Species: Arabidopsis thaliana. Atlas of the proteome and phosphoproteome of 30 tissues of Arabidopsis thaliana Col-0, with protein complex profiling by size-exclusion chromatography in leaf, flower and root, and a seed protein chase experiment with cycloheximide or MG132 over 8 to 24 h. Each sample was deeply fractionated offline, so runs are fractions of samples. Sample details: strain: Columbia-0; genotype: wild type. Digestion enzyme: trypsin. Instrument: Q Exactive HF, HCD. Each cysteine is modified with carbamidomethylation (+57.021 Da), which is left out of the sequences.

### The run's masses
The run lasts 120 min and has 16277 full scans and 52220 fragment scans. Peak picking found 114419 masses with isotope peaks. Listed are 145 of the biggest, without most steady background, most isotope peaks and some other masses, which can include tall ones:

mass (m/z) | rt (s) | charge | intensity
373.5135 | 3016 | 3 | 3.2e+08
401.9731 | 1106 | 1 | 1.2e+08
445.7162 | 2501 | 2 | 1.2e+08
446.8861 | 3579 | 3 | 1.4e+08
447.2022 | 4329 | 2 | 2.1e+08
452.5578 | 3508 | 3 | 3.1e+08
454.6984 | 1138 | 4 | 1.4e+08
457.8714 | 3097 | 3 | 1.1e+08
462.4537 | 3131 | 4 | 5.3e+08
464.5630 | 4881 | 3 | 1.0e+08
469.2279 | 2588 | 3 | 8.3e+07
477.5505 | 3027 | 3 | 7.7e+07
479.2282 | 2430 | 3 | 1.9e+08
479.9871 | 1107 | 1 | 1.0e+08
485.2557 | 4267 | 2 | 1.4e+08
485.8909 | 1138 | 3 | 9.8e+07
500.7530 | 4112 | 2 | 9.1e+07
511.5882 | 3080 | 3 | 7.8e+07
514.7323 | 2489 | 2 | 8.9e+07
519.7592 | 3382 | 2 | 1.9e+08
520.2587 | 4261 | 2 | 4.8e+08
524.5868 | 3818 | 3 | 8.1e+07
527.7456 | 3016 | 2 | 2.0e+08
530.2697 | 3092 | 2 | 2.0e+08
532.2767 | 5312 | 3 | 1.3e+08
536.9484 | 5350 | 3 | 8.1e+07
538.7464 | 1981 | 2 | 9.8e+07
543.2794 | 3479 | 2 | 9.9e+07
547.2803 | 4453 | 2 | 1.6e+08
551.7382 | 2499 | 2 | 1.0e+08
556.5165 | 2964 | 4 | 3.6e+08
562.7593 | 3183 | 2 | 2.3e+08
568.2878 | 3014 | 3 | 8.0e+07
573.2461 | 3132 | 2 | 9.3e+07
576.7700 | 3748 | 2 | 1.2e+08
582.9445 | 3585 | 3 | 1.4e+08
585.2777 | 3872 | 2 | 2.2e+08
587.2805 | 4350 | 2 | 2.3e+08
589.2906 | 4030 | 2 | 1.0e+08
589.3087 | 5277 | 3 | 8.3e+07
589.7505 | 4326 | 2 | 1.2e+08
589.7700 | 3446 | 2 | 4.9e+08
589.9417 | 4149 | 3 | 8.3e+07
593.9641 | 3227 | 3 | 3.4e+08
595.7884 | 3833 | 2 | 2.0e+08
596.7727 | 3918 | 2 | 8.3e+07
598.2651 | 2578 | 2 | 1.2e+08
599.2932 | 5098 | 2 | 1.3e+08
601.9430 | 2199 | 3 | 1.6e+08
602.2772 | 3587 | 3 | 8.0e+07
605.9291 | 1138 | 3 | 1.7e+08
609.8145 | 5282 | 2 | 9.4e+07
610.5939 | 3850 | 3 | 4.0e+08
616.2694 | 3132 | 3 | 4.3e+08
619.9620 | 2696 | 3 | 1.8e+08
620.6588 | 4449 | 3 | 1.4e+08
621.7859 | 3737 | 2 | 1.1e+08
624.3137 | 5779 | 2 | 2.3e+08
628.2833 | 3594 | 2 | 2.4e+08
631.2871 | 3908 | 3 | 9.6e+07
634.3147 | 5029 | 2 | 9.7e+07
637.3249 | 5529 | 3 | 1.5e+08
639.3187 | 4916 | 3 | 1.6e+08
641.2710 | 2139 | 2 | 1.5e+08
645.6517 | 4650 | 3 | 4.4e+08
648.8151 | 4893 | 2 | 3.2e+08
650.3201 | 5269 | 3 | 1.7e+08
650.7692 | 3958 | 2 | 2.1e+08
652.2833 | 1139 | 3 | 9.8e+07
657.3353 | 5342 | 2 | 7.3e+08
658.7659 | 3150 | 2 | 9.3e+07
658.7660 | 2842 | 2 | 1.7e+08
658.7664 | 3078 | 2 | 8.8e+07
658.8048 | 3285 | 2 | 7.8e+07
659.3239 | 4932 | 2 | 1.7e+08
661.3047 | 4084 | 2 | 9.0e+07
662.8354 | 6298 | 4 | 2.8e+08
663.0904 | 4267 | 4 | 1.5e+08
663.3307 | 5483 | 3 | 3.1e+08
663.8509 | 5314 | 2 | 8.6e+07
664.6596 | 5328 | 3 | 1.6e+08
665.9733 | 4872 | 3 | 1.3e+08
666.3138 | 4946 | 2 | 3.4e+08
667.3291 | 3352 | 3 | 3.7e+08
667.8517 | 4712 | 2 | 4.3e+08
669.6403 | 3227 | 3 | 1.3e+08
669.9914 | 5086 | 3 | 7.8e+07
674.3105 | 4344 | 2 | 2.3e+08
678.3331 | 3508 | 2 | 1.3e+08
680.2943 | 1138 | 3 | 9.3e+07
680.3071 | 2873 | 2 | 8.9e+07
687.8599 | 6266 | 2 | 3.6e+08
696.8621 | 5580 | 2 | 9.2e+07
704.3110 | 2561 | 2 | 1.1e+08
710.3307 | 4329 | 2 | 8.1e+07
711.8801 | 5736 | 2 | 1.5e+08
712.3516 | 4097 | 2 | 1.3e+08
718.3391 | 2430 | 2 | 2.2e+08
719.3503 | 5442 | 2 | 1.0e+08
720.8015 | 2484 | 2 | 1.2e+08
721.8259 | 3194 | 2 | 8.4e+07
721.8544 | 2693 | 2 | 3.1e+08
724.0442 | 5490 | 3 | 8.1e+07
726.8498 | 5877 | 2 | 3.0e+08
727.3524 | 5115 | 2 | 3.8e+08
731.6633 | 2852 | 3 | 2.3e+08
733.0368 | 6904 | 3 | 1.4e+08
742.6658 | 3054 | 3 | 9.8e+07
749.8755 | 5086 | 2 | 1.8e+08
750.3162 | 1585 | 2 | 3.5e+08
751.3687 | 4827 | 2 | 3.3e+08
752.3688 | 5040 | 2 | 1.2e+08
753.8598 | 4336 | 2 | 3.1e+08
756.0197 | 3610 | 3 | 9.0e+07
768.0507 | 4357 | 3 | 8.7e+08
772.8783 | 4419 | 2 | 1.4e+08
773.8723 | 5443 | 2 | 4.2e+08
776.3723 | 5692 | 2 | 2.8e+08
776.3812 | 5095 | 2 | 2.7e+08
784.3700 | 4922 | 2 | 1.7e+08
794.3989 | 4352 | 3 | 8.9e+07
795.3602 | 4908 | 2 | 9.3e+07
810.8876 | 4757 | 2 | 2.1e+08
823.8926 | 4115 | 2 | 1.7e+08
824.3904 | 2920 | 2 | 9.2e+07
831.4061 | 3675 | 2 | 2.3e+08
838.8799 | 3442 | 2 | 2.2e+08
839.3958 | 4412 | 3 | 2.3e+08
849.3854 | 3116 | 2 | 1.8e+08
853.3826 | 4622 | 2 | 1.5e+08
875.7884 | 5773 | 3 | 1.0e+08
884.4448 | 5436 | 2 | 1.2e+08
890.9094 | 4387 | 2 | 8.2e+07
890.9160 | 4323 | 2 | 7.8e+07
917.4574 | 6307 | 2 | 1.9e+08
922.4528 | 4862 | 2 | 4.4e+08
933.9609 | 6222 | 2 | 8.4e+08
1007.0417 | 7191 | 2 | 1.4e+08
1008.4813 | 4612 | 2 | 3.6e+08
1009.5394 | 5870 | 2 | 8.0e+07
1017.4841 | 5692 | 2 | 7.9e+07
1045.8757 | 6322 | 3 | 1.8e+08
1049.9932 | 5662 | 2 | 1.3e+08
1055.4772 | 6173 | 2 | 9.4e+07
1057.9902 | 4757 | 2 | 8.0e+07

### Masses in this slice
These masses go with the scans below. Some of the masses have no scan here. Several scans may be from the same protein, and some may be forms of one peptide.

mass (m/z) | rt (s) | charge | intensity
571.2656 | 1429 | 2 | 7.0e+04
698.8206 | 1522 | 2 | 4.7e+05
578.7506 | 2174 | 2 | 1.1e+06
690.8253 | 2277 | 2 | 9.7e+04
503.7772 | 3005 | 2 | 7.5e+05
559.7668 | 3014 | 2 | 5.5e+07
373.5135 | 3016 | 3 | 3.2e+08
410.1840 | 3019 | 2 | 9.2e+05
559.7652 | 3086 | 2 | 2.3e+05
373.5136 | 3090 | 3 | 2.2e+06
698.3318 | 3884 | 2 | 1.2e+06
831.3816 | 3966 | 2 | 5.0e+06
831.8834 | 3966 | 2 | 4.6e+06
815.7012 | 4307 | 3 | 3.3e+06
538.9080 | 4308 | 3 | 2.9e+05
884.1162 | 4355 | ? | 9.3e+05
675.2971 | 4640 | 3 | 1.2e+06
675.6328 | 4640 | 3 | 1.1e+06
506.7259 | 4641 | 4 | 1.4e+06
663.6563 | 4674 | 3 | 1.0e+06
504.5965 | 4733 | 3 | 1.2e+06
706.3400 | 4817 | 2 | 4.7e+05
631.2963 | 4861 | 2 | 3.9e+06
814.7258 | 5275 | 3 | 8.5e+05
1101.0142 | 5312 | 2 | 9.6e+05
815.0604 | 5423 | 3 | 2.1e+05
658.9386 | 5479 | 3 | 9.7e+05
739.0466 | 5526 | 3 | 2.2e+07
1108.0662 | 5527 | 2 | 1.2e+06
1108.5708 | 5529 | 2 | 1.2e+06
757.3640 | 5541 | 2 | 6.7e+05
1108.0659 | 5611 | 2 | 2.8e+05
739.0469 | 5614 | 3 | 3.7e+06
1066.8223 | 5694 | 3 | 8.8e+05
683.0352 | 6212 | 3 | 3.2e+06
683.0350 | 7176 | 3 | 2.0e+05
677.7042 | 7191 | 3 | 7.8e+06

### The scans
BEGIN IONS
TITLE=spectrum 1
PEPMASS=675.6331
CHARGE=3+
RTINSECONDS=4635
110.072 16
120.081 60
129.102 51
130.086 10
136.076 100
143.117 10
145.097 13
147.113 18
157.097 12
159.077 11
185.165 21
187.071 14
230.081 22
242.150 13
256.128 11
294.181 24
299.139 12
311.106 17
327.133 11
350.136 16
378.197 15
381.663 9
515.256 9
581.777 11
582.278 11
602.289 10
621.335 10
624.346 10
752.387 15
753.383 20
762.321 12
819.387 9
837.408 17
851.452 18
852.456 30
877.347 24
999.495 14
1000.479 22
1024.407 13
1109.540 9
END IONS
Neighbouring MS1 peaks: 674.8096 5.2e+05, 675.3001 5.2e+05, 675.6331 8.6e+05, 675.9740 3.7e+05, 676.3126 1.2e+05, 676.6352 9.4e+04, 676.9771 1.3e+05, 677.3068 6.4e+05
Peak annotations: 147.113 y1 +K | 378.197 y4 +GSS | 515.256 y5 +H | 602.289 y6 +S | 762.321 y7 +C | 381.663 y7++ | 877.347 y8 +D | 1024.407 y9 +F | 157.097 b2 +GV | 621.335 b6 | 837.408 b8 +SE | 1000.479 b9 +Y | 130.086 y1-NH3 | 129.102 a2 | 110.072 H immonium | 120.081 F immonium | 136.076 Y immonium
Best candidate: GVLDHVSEYFDCSHGSSK with an M+1 precursor
Confidence: very high
Other candidates: -

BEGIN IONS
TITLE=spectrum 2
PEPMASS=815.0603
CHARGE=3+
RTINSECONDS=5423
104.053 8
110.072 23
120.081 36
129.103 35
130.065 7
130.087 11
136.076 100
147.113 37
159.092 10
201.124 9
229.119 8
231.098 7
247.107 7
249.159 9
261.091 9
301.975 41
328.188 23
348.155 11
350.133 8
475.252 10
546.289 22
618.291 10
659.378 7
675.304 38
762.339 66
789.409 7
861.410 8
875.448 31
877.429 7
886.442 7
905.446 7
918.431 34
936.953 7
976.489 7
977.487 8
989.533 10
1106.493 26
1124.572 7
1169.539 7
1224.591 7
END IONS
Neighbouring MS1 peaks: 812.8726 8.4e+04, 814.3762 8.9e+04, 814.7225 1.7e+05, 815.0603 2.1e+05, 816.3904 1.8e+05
Peak annotations: 618.291 y6 | 675.304 y7 +G | 762.339 y8 +S | 861.410 y9 +V | 918.431 y10 +G | 1106.493 y12 +GM | 104.053 M immonium | 120.081 F immonium | 136.076 Y immonium
Best candidate: EKAVAEN(+0.98)GFLYLGMGVSGGEEGAR with an M+1 precursor
Confidence: high
Other candidates: -

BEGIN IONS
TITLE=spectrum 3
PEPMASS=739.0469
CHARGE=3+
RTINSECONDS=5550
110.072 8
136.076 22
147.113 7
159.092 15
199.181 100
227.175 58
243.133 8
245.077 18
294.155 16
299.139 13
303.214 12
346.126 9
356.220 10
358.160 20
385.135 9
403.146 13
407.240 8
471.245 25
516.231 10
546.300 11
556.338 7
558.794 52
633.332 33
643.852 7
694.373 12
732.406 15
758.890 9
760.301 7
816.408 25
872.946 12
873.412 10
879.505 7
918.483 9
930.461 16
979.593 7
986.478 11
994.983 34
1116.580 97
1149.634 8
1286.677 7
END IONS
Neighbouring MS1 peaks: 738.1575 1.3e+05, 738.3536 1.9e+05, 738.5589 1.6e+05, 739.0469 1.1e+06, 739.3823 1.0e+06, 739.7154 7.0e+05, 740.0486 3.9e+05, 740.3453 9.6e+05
Peak annotations: 147.113 y1 +K | 303.214 y2 +R | 546.300 y5 +GAD | 633.332 y6 +S | 732.406 y7 +V | 918.483 y8 +W | 1116.580 y10 +PT | 558.794 y10++ | 1286.677 y12 +GI | 643.852 y12++ | 694.373 y13++ +T | 758.890 y14++ +E | 816.408 y15++ +D | 872.946 y16++ +I | 930.461 y17++ +D | 994.983 y18++ +E | 227.175 b2 +LL | 356.220 b3 +E | 471.245 b4 +D | 986.478 b9 | 199.181 a2 | 243.133 internal LE | 245.077 internal ED | 346.126 internal DET | 358.160 internal LED | 403.146 internal DETG | 159.092 W immonium
Best candidate: LLEDIDETGIPTWVSGADRK
Confidence: very high
Other candidates: -

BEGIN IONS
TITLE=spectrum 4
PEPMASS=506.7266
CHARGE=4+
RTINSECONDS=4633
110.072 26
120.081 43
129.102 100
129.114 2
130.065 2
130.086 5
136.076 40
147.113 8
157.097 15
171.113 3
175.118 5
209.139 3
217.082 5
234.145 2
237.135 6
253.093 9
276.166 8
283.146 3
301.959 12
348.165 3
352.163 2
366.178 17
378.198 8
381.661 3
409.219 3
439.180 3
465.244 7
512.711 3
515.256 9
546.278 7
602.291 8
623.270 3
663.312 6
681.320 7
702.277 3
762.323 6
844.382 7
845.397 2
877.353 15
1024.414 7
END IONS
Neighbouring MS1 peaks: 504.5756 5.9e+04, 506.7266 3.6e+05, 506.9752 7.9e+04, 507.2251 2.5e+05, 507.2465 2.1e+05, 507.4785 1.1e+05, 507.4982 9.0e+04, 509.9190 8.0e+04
Peak annotations: 147.113 y1 +K | 234.145 y2 +S | 378.198 y4 +GS | 515.256 y5 +H | 602.291 y6 +S | 762.323 y7 +C | 381.661 y7++ | 877.353 y8 +D | 439.180 y8++ | 1024.414 y9 +F | 512.711 y9++ | 702.277 y12++ +SEY | 623.270 y16+++ | 157.097 b2 +GV | 130.086 y1-NH3 | 129.102 a2 | 209.139 internal HV-CO | 217.082 internal SE | 237.135 internal HV | 253.093 internal DH | 352.163 internal DHV | 366.178 internal LDH | 465.244 internal VLDH | 110.072 H immonium | 120.081 F immonium | 136.076 Y immonium
Best candidate: GVLDHVSEYFDCSHGSSK
Confidence: very high
Other candidates: -

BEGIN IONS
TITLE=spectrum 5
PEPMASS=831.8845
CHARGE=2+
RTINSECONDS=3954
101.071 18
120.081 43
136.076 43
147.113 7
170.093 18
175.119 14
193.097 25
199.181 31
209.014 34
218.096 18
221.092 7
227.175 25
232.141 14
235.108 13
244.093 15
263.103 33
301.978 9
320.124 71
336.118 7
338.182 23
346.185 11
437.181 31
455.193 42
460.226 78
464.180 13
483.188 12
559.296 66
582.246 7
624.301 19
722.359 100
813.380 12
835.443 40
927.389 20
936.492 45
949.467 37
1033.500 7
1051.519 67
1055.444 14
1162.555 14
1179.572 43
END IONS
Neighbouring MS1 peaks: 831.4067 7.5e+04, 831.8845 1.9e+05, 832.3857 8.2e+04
Peak annotations: 175.119 y1 +R | 232.141 y2 +G | 346.185 y3 +N | 460.226 y4 +N | 559.296 y5 +V | 722.359 y6 +Y | 835.443 y7 +L | 936.492 y8 +T | 1051.519 y9 +D | 1179.572 y10 +Q | 263.103 b2 +FD | 320.124 b3 +G | 483.188 b4 +Y | 1033.500 y9-H2O | 1162.555 y10-NH3 | 235.108 a2 | 455.193 a4 | 193.097 internal GY-CO | 221.092 internal GY | 244.093 internal QD | 336.118 internal DGY | 464.180 internal DGYQ | 101.071 Q immonium | 120.081 F immonium | 136.076 Y immonium
Best candidate: FDGYQDTLYVNNGR with an M+1 precursor
Confidence: very high
Other candidates: -

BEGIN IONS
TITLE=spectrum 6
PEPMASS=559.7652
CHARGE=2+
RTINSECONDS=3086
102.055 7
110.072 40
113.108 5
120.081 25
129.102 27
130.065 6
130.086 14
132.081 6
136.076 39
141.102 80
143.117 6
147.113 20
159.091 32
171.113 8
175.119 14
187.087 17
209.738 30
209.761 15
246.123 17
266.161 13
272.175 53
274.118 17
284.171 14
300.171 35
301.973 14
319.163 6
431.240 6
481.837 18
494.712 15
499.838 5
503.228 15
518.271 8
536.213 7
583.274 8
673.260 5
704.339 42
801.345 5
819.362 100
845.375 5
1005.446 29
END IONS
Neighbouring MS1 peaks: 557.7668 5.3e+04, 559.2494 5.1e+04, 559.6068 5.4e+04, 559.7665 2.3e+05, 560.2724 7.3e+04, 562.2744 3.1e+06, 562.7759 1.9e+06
Peak annotations: 147.113 y1 +K | 284.171 y2 +H | 431.240 y3 +F | 518.271 y4 +S | 704.339 y6 +GE | 819.362 y7 +D | 1005.446 y8 +W | 503.228 y8++ | 300.171 b2 +IW | 129.102 y1-H2O | 130.086 y1-NH3 | 266.161 y2-H2O | 801.345 y7-H2O | 494.712 y8-NH3++ | 272.175 a2 | 102.055 E immonium | 110.072 H immonium | 120.081 F immonium | 159.091 W immonium
Best candidate: IWDGESFHK
Confidence: very high
Other candidates: -

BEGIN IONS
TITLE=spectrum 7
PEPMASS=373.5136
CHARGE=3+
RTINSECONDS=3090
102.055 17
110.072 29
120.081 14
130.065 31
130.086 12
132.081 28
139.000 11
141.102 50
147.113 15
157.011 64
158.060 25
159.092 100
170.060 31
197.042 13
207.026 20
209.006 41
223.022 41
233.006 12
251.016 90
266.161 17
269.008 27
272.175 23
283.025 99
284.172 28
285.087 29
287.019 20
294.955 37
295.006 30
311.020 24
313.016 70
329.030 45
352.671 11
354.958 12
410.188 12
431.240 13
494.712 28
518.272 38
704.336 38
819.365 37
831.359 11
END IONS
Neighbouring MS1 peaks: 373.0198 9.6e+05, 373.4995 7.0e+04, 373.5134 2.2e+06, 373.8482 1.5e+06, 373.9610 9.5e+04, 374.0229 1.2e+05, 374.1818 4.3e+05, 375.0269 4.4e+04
Same neutral mass as scan 6, at another charge and at about the same time. Recurring here: that scan's y1, y2, y3, y4, y6 and y7.
Peak annotations: 147.113 y1 +K | 284.172 y2 +H | 431.240 y3 +F | 518.272 y4 +S | 704.336 y6 +GE | 352.671 y6++ | 819.365 y7 +D | 410.188 y7++ | 130.086 y1-NH3 | 266.161 y2-H2O | 494.712 y8-NH3++ | 272.175 a2 | 102.055 E immonium | 110.072 H immonium | 120.081 F immonium | 159.092 W immonium
Best candidate: IWDGESFHK
Confidence: very high
Other candidates: -

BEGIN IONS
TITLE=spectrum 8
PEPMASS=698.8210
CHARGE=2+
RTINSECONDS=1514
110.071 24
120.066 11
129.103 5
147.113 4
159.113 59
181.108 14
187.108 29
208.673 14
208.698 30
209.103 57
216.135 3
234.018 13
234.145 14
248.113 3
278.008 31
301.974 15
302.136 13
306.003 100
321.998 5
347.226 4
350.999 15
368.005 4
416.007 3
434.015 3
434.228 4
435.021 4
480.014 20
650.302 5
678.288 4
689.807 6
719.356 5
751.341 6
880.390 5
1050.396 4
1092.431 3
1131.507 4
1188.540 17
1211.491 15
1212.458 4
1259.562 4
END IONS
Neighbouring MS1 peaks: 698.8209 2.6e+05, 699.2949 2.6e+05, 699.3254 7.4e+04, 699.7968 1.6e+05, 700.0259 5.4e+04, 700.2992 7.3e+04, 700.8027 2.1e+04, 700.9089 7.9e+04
Peak annotations: 147.113 y1 +K | 234.145 y2 +S | 347.226 y3 +I | 719.356 y6 +QED | 1131.507 y10 | 1188.540 y11 +G | 1259.562 y12 +A | 209.103 b2 +HA | 678.288 b7 | 1050.396 b10 +QED | 129.103 y1-H2O | 216.135 y2-H2O | 248.113 b3-H2O | 181.108 a2 | 689.807 p-H2O++ | 110.071 H immonium
Best candidate: HAGPEADQEDISK
Confidence: very high
Other candidates: -

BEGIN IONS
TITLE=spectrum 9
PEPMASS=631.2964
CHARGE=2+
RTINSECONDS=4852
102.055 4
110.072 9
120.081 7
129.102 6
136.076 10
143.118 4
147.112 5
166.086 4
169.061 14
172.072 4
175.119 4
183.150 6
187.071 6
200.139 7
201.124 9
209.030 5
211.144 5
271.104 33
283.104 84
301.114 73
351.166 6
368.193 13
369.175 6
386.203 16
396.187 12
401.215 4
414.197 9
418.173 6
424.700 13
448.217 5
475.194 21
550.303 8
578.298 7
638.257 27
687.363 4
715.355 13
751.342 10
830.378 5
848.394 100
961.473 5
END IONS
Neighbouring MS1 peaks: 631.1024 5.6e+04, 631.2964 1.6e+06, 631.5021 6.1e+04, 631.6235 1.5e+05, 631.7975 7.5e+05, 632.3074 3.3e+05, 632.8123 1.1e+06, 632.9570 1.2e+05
Peak annotations: 271.104 y2 +HD | 418.173 y3 +F | 475.194 y4 +G | 638.257 y5 +Y | 751.342 y6 +L | 848.394 y7 +P | 424.700 y7++ | 961.473 y8 +L | 187.071 b2 +EG | 301.114 b3 +N | 414.197 b4 +L | 830.378 y7-H2O | 169.061 b2-H2O | 283.104 b3-H2O | 396.187 b4-H2O | 102.055 a1 | 386.203 a4 | 172.072 internal GN | 183.150 internal LP-CO | 211.144 internal LP | 578.298 internal PLYGF | 715.355 internal PLYGFH | 110.072 H immonium | 120.081 F immonium | 136.076 Y immonium
Best candidate: EGNLPLYGFHD
Confidence: very high
Other candidates: -

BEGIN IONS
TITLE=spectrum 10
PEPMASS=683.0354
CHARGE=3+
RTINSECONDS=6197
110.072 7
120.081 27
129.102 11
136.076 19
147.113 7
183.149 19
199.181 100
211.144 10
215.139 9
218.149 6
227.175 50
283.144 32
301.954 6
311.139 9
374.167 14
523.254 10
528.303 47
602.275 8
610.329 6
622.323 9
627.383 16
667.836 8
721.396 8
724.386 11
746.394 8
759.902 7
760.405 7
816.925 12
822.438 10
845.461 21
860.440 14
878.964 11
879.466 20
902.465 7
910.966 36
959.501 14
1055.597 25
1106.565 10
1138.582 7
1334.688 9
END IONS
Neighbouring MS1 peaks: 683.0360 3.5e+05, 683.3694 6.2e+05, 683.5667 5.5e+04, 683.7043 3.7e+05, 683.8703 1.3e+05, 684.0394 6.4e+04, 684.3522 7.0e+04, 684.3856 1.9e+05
Peak annotations: 147.113 y1 +K | 218.149 y2 +A | 523.254 y5 +SAM(+15.99) | 622.323 y6 +V | 721.396 y7 +V | 822.438 y8 +T | 959.501 y9 +H | 1106.565 y10 +F | 610.329 y11++ +I | 1334.688 y12 +D | 667.836 y12++ | 724.386 y13++ +I | 759.902 y14++ +A | 816.925 y15++ +N | 860.440 y16++ +S | 910.966 y17++ +T | 227.175 b2 +IL | 129.102 y1-H2O | 878.964 y17-CH4SO++ | 199.181 a2 | 215.139 internal LT | 374.167 internal TSNA | 110.072 H immonium | 120.081 F immonium | 760.405 y14++ isotope | 879.466 y17-CH4SO++ isotope
Best candidate: ILTSNAIDIFHTVVSAM(+15.99)AK
Confidence: very high
Other candidates: -

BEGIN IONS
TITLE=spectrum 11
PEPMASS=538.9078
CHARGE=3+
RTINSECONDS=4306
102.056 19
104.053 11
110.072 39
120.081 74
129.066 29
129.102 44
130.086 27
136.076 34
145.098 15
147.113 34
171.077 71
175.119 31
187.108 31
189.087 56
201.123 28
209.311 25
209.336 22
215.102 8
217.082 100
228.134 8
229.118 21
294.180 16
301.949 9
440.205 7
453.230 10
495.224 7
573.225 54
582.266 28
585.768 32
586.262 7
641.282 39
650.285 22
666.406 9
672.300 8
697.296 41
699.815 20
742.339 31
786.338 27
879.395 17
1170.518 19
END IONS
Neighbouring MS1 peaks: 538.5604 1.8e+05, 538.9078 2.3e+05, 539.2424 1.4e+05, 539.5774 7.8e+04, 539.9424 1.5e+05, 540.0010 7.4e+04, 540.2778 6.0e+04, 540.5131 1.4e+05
Peak annotations: 147.113 y1 +K | 294.180 y2 +F | 641.282 y4 +EW(+31.99) | 742.339 y5 +T | 879.395 y6 +H | 440.205 y6++ | 1170.518 y9 +GSF | 585.768 y9++ | 650.285 y10++ +E | 699.815 y11++ +V | 217.082 b2 +TD | 129.102 y1-H2O | 130.086 y1-NH3 | 495.224 y3-NH3 | 189.087 a2 | 187.108 internal DV-CO | 201.123 internal VE-CO | 215.102 internal DV | 229.118 internal VE | 102.056 E immonium | 110.072 H immonium | 120.081 F immonium
Best candidate: TDVEGSFHTEW(+31.99)FK
Confidence: high
Other candidates: -

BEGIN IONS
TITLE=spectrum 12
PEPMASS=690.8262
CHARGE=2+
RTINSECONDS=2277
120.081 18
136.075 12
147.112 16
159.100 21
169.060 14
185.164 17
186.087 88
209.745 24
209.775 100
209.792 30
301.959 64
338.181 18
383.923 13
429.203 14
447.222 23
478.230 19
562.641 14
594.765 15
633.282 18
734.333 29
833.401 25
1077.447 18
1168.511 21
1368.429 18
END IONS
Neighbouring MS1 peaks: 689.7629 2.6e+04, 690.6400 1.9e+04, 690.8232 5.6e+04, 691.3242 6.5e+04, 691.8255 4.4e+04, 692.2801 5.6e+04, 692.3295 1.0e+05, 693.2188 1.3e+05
Peak annotations: 147.112 y1 +K | 447.222 y4 +GNE | 633.282 y6 +AD | 734.333 y7 +T | 833.401 y8 +V | 186.087 b2 +GQ | 429.203 y4-H2O | 169.060 b2-NH3 | 120.081 F immonium
Best candidate: GQFNTVTADGNEK
Confidence: very high
Other candidates: -

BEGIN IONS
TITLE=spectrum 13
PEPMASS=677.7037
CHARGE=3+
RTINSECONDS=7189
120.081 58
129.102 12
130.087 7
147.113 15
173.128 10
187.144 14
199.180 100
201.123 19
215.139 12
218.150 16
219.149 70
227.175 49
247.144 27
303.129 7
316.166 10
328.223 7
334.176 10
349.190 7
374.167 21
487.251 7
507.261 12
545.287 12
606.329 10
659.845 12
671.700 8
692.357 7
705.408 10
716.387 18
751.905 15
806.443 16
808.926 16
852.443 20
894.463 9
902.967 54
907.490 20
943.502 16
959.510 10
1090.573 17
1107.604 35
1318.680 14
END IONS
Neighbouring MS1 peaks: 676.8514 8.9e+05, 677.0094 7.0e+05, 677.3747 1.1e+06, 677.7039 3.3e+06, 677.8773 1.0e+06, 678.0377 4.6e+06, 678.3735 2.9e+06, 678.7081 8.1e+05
Against scan 10, the neutral mass is about 16.00 Da lighter. Shared peaks include scan 10's b2, y1 and y2. Moved by the same mass: scan 10's y5 to 507.261, y6 to 606.329, y8 to 806.443, y9 to 943.502, y10 to 1090.573.
Peak annotations: 147.113 y1 +K | 218.150 y2 +A | 349.190 y3 +M | 507.261 y5 +SA | 606.329 y6 +V | 806.443 y8 +TV | 943.502 y9 +H | 1090.573 y10 +F | 1318.680 y12 +DI | 659.845 y12++ | 716.387 y13++ +I | 751.905 y14++ +A | 808.926 y15++ +N | 852.443 y16++ +S | 902.967 y17++ +T | 959.510 y18++ +L | 227.175 b2 +IL | 328.223 b3 +T | 129.102 y1-H2O | 130.087 y1-NH3 | 201.123 y2-NH3 | 199.180 a2 | 671.700 p-H2O+++ | 187.144 internal LT-CO | 215.139 internal LT | 303.129 internal TSN | 374.167 internal TSNA | 120.081 F immonium
Best candidate: ILTSNAIDIFHTVVSAMAK
Confidence: very high
Other candidates: -

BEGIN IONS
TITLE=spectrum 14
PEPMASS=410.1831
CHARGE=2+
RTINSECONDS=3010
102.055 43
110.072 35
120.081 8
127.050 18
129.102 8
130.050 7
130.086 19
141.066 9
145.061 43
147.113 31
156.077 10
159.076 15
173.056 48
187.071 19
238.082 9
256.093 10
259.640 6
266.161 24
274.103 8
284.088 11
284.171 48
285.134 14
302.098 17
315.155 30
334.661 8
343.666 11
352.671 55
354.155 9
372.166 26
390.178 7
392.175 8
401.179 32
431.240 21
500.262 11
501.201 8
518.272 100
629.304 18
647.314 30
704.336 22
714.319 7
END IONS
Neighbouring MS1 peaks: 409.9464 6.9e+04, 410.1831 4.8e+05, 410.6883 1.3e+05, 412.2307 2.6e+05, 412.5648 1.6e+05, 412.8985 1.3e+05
Against scan 6, this peptide measures about 299.16 Da lighter. Shared peaks include scan 6's y1, y2, y3, y4 and y6.
Peak annotations: 147.113 y1 +K | 284.171 y2 +H | 431.240 y3 +F | 518.272 y4 +S | 259.640 y4++ | 647.314 y5 +E | 704.336 y6 +G | 352.671 y6++ | 173.056 b2 +DG | 302.098 b3 +E | 129.102 y1-H2O | 130.086 y1-NH3 | 266.161 y2-H2O | 500.262 y4-H2O | 629.304 y5-H2O | 315.155 y5-H2O++ | 343.666 y6-H2O++ | 284.088 b3-H2O | 145.061 a2 | 274.103 a3 | 401.179 p-H2O++ | 159.076 internal GE-CO | 187.071 internal GE | 285.134 internal FH | 354.155 internal SFH-H2O | 372.166 internal SFH | 102.055 E immonium | 110.072 H immonium | 120.081 F immonium
Best candidate: DGESFHK
Confidence: very high
Other candidates: -

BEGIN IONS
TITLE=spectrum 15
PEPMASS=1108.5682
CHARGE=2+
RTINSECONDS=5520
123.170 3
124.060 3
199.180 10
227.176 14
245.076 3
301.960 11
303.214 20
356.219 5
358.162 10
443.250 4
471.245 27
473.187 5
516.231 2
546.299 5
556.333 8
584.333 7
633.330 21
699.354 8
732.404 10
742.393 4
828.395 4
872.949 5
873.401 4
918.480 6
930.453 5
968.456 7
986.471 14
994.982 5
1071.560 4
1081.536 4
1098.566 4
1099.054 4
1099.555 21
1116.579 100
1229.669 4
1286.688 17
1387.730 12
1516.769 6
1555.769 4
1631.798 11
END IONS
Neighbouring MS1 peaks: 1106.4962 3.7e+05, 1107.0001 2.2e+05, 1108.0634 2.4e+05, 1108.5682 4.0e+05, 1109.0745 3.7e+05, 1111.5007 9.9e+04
Peak annotations: 303.214 y2 +RK | 546.299 y5 +GAD | 633.330 y6 +S | 732.404 y7 +V | 918.480 y8 +W | 1116.579 y10 +PT | 1229.669 y11 +I | 1286.688 y12 +G | 1387.730 y13 +T | 1516.769 y14 +E | 1631.798 y15 +D | 872.949 y16++ +I | 930.453 y17++ +D | 994.982 y18++ +E | 227.176 b2 +LL | 356.219 b3 +E | 471.245 b4 +D | 584.333 b5 +I | 699.354 b6 +D | 828.395 b7 +E | 986.471 b9 +TG | 1099.555 b10 +I | 1098.566 y10-H2O | 968.456 b9-H2O | 1081.536 b10-H2O | 199.180 a2 | 443.250 a4 | 556.333 a5 | 1071.560 a10 | 1099.054 p-H2O++ | 245.076 internal ED | 358.162 internal LED | 473.187 internal EDID
Best candidate: LLEDIDETGIPTWVSGADRK with an M+1 precursor
Confidence: very high
Other candidates: -

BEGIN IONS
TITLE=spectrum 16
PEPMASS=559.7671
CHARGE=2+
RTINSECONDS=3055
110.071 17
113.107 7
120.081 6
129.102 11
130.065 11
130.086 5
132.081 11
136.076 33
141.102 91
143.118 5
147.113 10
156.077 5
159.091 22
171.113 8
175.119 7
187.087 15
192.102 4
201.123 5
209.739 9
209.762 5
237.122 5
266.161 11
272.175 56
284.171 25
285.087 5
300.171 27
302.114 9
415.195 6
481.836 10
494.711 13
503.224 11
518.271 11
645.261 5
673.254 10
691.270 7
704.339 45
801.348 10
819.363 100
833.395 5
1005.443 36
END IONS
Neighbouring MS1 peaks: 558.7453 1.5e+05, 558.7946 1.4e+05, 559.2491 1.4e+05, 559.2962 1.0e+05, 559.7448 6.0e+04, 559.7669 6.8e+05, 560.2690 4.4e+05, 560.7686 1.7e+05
The same neutral mass as scan 7, in a different charge state. Recurring here: that scan's y1, y2, y4, y6 and y7.
Peak annotations: 147.113 y1 +K | 284.171 y2 +H | 518.271 y4 +SF | 704.339 y6 +GE | 819.363 y7 +D | 1005.443 y8 +W | 503.224 y8++ | 300.171 b2 +IW | 415.195 b3 +D | 129.102 y1-H2O | 130.086 y1-NH3 | 266.161 y2-H2O | 801.348 y7-H2O | 494.711 y8-NH3++ | 272.175 a2 | 302.114 internal WD | 110.071 H immonium | 120.081 F immonium | 159.091 W immonium
Best candidate: IWDGESFHK
Confidence: very high
Other candidates: -

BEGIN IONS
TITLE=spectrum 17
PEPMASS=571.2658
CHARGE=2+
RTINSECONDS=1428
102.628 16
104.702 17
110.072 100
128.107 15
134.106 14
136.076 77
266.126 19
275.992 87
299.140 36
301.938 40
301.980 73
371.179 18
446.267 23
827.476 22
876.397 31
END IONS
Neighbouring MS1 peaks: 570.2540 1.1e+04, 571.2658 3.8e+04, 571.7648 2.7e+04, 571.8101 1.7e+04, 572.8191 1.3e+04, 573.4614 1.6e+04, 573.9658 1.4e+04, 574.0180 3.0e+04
Peak annotations: 446.267 y4 | 876.397 y8 | 266.126 b2 +HQ | 110.072 H immonium
Best candidate: HQEADDALSR
Confidence: low
Other candidates: -

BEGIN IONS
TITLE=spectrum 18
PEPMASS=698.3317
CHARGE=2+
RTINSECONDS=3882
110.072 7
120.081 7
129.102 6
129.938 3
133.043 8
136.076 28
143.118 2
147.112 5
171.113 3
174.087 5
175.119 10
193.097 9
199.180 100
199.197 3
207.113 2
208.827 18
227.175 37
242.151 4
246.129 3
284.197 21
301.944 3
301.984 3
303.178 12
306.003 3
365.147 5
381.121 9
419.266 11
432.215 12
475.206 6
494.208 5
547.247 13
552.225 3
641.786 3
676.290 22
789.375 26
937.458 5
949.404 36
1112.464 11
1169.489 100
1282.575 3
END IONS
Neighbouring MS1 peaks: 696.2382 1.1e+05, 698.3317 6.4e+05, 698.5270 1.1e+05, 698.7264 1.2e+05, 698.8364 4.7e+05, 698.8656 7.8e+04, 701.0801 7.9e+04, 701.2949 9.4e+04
Peak annotations: 175.119 y1 +R | 303.178 y2 +Q | 432.215 y3 +E | 547.247 y4 +D | 676.290 y5 +E | 789.375 y6 +L | 949.404 y7 +C | 475.206 y7++ | 1112.464 y8 +Y | 1169.489 y9 +G | 1282.575 y10 +I | 641.786 y10++ | 227.175 b2 +LI | 284.197 b3 +G | 199.180 a2 | 143.118 internal IG-CO | 171.113 internal IG | 381.121 internal GYC | 494.208 internal IGYC | 133.043 C(cam) immonium | 136.076 Y immonium
Best candidate: LIGYCLEDEQR
Confidence: very high
Other candidates: -

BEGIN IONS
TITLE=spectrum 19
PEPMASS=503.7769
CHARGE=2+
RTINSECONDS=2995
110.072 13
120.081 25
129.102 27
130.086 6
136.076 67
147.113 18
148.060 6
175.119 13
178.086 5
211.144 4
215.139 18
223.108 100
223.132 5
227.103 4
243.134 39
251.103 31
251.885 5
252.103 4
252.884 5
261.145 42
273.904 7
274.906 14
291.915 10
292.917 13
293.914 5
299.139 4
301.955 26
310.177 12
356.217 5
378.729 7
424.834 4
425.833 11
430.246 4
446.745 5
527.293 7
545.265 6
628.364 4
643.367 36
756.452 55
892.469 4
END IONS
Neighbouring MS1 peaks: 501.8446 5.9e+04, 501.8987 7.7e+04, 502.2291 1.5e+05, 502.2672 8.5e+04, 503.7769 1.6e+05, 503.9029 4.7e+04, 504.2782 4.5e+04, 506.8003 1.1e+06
Peak annotations: 147.113 y1 +K | 430.246 y3 +PW | 643.367 y5 +GR | 756.452 y6 +L | 378.729 y6++ | 251.103 b2 +SY | 129.102 y1-H2O | 130.086 y1-NH3 | 223.108 a2 | 136.076 Y immonium
Best candidate: SYLGRPWK
Confidence: moderate
Other candidates: -

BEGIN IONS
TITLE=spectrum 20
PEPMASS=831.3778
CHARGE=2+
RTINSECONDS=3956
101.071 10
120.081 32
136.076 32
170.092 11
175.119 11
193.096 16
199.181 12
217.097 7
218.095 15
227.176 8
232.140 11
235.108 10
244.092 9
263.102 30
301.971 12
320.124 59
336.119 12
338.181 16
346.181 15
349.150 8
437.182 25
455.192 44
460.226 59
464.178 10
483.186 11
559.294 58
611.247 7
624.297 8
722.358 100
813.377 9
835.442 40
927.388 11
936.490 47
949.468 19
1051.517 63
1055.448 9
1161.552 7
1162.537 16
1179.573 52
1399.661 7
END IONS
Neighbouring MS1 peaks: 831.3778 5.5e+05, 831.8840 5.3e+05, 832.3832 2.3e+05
Peak annotations: 175.119 y1 +R | 232.140 y2 +G | 346.181 y3 +N | 460.226 y4 +N | 559.294 y5 +V | 722.358 y6 +Y | 835.442 y7 +L | 936.490 y8 +T | 1051.517 y9 +D | 1179.573 y10 +Q | 1399.661 y12 +GY | 263.102 b2 +FD | 320.124 b3 +G | 483.186 b4 +Y | 611.247 b5 +Q | 1162.537 y10-NH3 | 235.108 a2 | 455.192 a4 | 244.092 internal QD | 336.119 internal DGY | 349.150 internal GYQ | 464.178 internal DGYQ | 101.071 Q immonium | 120.081 F immonium | 136.076 Y immonium
Best candidate: FDGYQDTLYVNNGR
Confidence: very high
Other candidates: -

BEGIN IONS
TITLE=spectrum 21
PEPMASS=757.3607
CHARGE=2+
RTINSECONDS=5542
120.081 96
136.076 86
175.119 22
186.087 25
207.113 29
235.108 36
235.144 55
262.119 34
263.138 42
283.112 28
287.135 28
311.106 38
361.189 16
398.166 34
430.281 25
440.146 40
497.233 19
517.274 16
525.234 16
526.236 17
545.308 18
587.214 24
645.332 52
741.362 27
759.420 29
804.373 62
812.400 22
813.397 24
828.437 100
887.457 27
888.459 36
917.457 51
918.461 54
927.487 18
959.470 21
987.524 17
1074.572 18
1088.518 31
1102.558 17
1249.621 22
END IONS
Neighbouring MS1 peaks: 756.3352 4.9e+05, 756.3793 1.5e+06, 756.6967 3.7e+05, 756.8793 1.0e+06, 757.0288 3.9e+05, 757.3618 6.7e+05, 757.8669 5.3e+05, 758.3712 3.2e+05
Peak annotations: 175.119 y1 +R | 430.281 y4 +GVV | 545.308 y5 +N(+0.98) | 828.437 y7 +PW | 927.487 y8 +V | 1074.572 y9 +F | 311.106 b2 +M(+15.99)Y | 440.146 b3 +E | 587.214 b4 +F | 283.112 a2 | 120.081 F immonium | 136.076 Y immonium
Best candidate: M(+15.99)YEFVPWN(+0.98)GVVR
Confidence: very high
Other candidates: -

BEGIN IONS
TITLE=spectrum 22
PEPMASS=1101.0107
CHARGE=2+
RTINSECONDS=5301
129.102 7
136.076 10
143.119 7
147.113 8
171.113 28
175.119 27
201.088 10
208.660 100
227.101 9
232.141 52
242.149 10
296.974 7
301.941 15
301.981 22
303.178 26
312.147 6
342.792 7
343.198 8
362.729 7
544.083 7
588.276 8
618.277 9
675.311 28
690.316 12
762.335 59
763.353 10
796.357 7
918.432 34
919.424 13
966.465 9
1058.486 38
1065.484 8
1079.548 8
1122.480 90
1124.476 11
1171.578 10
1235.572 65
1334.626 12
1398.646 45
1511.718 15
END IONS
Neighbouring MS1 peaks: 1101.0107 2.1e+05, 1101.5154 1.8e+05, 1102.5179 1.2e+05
Peak annotations: 175.119 y1 +R | 303.178 y3 +GA | 618.277 y6 +GEE | 675.311 y7 +G | 762.335 y8 +S | 918.432 y10 +GV | 1122.480 y12 +GM(+15.99) | 1235.572 y13 +L | 1398.646 y14 +Y | 1511.718 y15 +L | 1065.484 y21++ | 171.113 b2 +AV | 242.149 b3 +A | 690.316 b7 | 966.465 b9 +LY | 1079.548 b10 +L | 1058.486 y12-CH4SO | 1171.578 y13-CH4SO | 143.119 a2 | 201.088 internal AE | 136.076 Y immonium
Best candidate: AVAEN(+0.98)GFLYLGM(+15.99)GVSGGEEGAR
Confidence: high
Other candidates: -

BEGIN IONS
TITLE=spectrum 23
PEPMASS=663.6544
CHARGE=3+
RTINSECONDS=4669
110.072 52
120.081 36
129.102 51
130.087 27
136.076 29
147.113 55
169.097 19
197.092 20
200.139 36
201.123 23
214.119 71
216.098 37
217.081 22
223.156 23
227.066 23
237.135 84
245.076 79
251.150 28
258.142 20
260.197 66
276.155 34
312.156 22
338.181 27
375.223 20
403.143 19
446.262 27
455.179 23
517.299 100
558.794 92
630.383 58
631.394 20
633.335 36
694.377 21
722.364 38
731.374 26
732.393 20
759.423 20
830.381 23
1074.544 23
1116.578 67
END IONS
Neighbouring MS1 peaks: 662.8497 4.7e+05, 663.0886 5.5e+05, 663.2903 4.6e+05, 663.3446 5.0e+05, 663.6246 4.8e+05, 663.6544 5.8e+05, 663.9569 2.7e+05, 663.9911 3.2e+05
Against scan 3, this peptide measures about 226.18 Da lighter. Recurring here: that scan's y1, y6, y7, y10, y10++ and y13++.
Peak annotations: 147.113 y1 +K | 633.335 y6 | 732.393 y7 +V | 1116.578 y10 +PTW | 558.794 y10++ | 694.377 y13++ +TGI | 245.076 b2 +ED | 129.102 y1-H2O | 130.087 y1-NH3 | 227.066 b2-H2O | 455.179 b4-H2O | 217.081 a2 | 216.098 internal SGA | 403.143 internal DETG
Best candidate: EDIDETGIPTWVSGADRK
Confidence: high
Other candidates: -

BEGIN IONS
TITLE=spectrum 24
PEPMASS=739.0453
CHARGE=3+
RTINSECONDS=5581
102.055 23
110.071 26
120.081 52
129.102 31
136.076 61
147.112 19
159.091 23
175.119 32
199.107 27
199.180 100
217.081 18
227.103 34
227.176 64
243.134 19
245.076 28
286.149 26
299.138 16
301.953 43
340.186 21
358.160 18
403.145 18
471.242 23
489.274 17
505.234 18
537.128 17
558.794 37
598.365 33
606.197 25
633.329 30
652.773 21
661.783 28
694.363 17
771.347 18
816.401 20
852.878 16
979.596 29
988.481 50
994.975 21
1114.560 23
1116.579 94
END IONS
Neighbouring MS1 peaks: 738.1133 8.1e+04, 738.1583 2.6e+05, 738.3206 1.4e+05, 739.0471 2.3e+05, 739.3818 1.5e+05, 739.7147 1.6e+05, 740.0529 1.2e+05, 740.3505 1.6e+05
The same precursor as scan 3. The peaks in common include scan 3's b4, y1, y6, y10, y10++, y13++, y15++ and y18++.
Peak annotations: 147.112 y1 +K | 489.274 y4 +ADR | 633.329 y6 +SG | 1116.579 y10 | 558.794 y10++ | 694.363 y13++ +TGI | 816.401 y15++ +DE | 994.975 y18++ +EDI | 227.176 b2 +LL | 471.242 b4 +ED | 129.102 y1-H2O | 199.180 a2 | 358.160 internal LED | 403.145 internal DETG | 102.055 E immonium | 159.091 W immonium
Best candidate: LLEDIDETGIPTWVSGADRK
Confidence: high
Other candidates: -

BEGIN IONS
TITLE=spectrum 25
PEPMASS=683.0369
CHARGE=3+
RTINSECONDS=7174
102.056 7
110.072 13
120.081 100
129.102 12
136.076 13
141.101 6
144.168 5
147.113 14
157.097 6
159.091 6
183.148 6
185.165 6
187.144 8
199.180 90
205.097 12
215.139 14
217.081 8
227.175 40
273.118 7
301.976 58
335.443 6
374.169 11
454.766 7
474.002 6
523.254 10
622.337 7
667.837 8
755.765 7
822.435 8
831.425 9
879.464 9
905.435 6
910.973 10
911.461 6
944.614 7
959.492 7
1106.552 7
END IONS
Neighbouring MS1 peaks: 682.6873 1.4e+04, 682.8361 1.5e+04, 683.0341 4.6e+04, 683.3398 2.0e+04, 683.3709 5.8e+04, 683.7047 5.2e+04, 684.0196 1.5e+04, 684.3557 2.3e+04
The same precursor as scan 10, but 16 min later. Shared peaks include that scan's b2, y1, y5, y8, y9, y10, y12++ and y17++.
Peak annotations: 147.113 y1 +K | 523.254 y5 | 822.435 y8 +TVV | 959.492 y9 +H | 1106.552 y10 +F | 667.837 y12++ +DI | 910.973 y17++ | 227.175 b2 +IL | 129.102 y1-H2O | 199.180 a2 | 187.144 internal LT-CO | 215.139 internal LT | 273.118 internal SNA | 374.169 internal TSNA | 110.072 H immonium | 120.081 F immonium
Best candidate: ILTSNAIDIFHTVVSAM(+15.99)AK
Confidence: high
Other candidates: -

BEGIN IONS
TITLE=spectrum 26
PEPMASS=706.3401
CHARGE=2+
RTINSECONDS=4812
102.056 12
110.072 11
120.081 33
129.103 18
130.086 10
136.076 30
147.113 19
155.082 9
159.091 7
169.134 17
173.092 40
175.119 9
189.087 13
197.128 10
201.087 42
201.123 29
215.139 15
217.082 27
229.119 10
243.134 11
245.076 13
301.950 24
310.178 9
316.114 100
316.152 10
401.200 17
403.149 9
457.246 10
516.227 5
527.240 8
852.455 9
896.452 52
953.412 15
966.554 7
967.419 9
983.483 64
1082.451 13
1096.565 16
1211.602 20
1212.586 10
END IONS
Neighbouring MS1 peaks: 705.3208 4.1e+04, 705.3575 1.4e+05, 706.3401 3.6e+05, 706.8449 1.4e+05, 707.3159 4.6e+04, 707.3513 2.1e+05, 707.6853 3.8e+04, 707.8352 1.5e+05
Peak annotations: 147.113 y1 +K | 310.178 y2 +Y | 457.246 y3 +F | 896.452 y7 | 983.483 y8 +S | 1096.565 y9 +I | 1211.602 y10 +D | 201.087 b2 +AE | 316.114 b3 +D | 516.227 b5 +IS | 129.103 y1-H2O | 130.086 y1-NH3 | 173.092 a2 | 201.123 internal IS | 217.082 internal ED-CO | 229.119 internal DI | 245.076 internal ED | 316.152 internal DIS | 102.056 E immonium | 120.081 F immonium | 136.076 Y immonium
Best candidate: AEDISPDNLFYK
Confidence: very high
Other candidates: -

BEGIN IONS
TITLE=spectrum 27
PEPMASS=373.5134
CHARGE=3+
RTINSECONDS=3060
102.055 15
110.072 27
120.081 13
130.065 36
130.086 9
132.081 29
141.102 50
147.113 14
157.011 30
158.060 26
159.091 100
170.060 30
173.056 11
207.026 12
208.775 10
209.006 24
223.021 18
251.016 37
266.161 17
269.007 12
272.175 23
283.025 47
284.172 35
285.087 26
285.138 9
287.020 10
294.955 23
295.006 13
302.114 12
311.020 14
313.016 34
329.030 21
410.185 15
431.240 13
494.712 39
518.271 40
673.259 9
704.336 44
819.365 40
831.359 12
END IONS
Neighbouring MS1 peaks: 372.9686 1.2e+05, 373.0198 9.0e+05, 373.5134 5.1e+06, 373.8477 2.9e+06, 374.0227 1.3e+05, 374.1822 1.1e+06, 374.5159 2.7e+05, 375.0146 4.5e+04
Same precursor as scan 7. Recurring here: that scan's y1, y2, y3, y4, y6, y7 and y7++.
Peak annotations: 147.113 y1 +K | 284.172 y2 +H | 431.240 y3 +F | 518.271 y4 +S | 704.336 y6 +GE | 819.365 y7 +D | 410.185 y7++ | 130.086 y1-NH3 | 266.161 y2-H2O | 494.712 y8-NH3++ | 272.175 a2 | 173.056 internal DG | 302.114 internal WD | 102.055 E immonium | 110.072 H immonium | 120.081 F immonium | 159.091 W immonium
Best candidate: IWDGESFHK
Confidence: very high
Other candidates: -

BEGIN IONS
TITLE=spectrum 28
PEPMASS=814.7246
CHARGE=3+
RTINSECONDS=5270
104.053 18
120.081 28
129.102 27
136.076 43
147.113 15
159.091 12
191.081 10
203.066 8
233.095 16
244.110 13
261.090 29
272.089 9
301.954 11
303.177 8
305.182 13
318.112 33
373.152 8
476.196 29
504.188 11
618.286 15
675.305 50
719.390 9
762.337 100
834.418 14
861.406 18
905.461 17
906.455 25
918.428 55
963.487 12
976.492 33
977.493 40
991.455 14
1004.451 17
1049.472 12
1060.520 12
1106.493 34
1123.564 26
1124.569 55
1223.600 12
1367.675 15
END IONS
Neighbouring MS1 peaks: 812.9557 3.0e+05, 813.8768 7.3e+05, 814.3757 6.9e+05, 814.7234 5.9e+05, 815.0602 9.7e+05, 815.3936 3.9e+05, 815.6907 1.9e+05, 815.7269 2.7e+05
Compared with scan 22, the neutral mass is about 241.15 Da heavier. Recurring here: that scan's y3, y6, y7, y8 and y10.
Peak annotations: 303.177 y3 +GAR | 618.286 y6 +GEE | 675.305 y7 +G | 762.337 y8 +S | 861.406 y9 +V | 918.428 y10 +G | 1049.472 y11 +M | 1106.493 y12 +G | 1060.520 b10 | 1223.600 b11 +Y | 104.053 M immonium | 120.081 F immonium | 136.076 Y immonium
Best candidate: EKAVAEN(+0.98)GFLYLGMGVSGGEEGAR
Confidence: moderate
Other candidates: -

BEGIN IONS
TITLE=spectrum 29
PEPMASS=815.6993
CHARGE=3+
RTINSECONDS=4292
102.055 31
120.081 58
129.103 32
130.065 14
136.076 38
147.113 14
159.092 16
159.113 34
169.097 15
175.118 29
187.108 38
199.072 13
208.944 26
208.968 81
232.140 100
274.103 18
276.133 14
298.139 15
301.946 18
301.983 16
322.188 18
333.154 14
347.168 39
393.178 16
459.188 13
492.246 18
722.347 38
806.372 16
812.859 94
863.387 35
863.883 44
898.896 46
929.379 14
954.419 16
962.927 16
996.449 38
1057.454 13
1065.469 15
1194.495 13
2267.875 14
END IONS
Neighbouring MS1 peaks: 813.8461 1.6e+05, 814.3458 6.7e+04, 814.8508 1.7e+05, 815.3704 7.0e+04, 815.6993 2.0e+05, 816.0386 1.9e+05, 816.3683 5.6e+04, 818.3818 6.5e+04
Peak annotations: 175.118 y1 +R | 232.140 y2 +G | 347.168 y3 +D | 929.379 y8 | 1057.454 y9 +Q | 1194.495 y10 +H | 812.859 y13++ +PFW | 863.387 y14++ +T | 898.896 y15++ +A | 962.927 y16++ +Q | 187.108 b2 +VS | 954.419 y16-NH3++ | 169.097 b2-H2O | 298.139 b3-H2O | 159.113 a2 | 274.103 internal SEG | 276.133 internal FQ | 333.154 internal GFQ | 102.055 E immonium | 120.081 F immonium | 159.092 W immonium | 863.883 y14++ isotope
Best candidate: VSEGFQATPFWHQGHICDDGR with an M+1 precursor
Confidence: very high
Other candidates: -

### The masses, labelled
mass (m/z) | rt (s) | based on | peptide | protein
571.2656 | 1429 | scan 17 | HQEADDALSR (uncertain) | TPR13, if the peptide is right
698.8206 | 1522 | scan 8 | HAGPEADQEDISK | TPR13
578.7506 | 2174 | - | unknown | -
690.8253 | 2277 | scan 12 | GQFNTVTADGNEK | PME5
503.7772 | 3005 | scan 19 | SYLGRPWK (uncertain) | PME5 (or a close relative), if the peptide is right
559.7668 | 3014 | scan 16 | IWDGESFHK | PME5 (or a close relative)
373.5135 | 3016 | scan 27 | IWDGESFHK | PME5 (or a close relative)
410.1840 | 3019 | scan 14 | DGESFHK | PME5 (or a close relative)
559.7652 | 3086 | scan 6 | IWDGESFHK | PME5 (or a close relative)
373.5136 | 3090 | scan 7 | IWDGESFHK | PME5 (or a close relative)
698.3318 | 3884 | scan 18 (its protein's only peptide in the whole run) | LIGYCLEDEQR | PBL1 (rests on one peptide)
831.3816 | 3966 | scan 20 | FDGYQDTLYVNNGR | PME5 (or a close relative)
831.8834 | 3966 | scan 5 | FDGYQDTLYVNNGR with an M+1 precursor | PME5 (or a close relative)
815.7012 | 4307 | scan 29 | VSEGFQATPFWHQGHICDDGR with an M+1 precursor | VTE1
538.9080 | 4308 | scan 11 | TDVEGSFHTEW(+31.99)FK | PGD2
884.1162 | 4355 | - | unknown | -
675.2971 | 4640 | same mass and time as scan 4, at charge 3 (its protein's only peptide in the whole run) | GVLDHVSEYFDCSHGSSK | HIPP25 (rests on one peptide)
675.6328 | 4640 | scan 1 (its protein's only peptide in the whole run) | GVLDHVSEYFDCSHGSSK with an M+1 precursor | HIPP25 (rests on one peptide)
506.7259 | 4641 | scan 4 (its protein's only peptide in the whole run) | GVLDHVSEYFDCSHGSSK | HIPP25 (rests on one peptide)
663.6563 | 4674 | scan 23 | EDIDETGIPTWVSGADRK | PME5 (or a close relative)
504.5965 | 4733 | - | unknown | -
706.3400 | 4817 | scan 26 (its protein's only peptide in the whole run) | AEDISPDNLFYK | RNL (rests on one peptide)
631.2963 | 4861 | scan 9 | EGNLPLYGFHD | PGD2
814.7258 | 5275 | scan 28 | EKAVAEN(+0.98)GFLYLGMGVSGGEEGAR (uncertain) | PGD2, if the peptide is right
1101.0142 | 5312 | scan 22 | AVAEN(+0.98)GFLYLGM(+15.99)GVSGGEEGAR | PGD2
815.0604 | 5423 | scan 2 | EKAVAEN(+0.98)GFLYLGMGVSGGEEGAR with an M+1 precursor | PGD2
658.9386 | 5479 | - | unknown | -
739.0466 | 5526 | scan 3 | LLEDIDETGIPTWVSGADRK | PME5 (or a close relative)
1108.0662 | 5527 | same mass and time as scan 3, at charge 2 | LLEDIDETGIPTWVSGADRK | PME5 (or a close relative)
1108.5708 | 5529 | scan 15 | LLEDIDETGIPTWVSGADRK with an M+1 precursor | PME5 (or a close relative)
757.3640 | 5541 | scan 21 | M(+15.99)YEFVPWN(+0.98)GVVR | VTE1
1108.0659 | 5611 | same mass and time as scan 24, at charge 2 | LLEDIDETGIPTWVSGADRK | PME5 (or a close relative)
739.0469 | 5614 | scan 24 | LLEDIDETGIPTWVSGADRK | PME5 (or a close relative)
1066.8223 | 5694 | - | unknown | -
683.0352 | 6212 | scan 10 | ILTSNAIDIFHTVVSAM(+15.99)AK | PME5
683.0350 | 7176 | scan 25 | ILTSNAIDIFHTVVSAM(+15.99)AK | PME5
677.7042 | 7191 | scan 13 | ILTSNAIDIFHTVVSAMAK | PME5

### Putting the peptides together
- Scans 2, 9, 11 and 22: 4 peptides of 6-phosphogluconate dehydrogenase, decarboxylating 2 (PGD2, Q9FWA3). These scans cover residues 51-61, 117-140 and 467-479 of its 486 residues. Scan 28 may belong here too.
- Scans 3, 5, 6, 7, 10, 12, 13, 14, 15, 16, 20, 23, 24, 25 and 27: 7 peptides of Pectinesterase 5 (PME5, Q5MFV8). These scans cover residues 178-196, 245-264, 408-421, 457-469 and 529-537 of its 595 residues. 5 of the peptides could also come from a close relative. Scan 19 may belong here too.
- Scans 21 and 29: 2 peptides of Tocopherol cyclase, chloroplastic (VTE1, Q94FY7). These scans cover residues 195-215 and 349-360 of its 488 residues.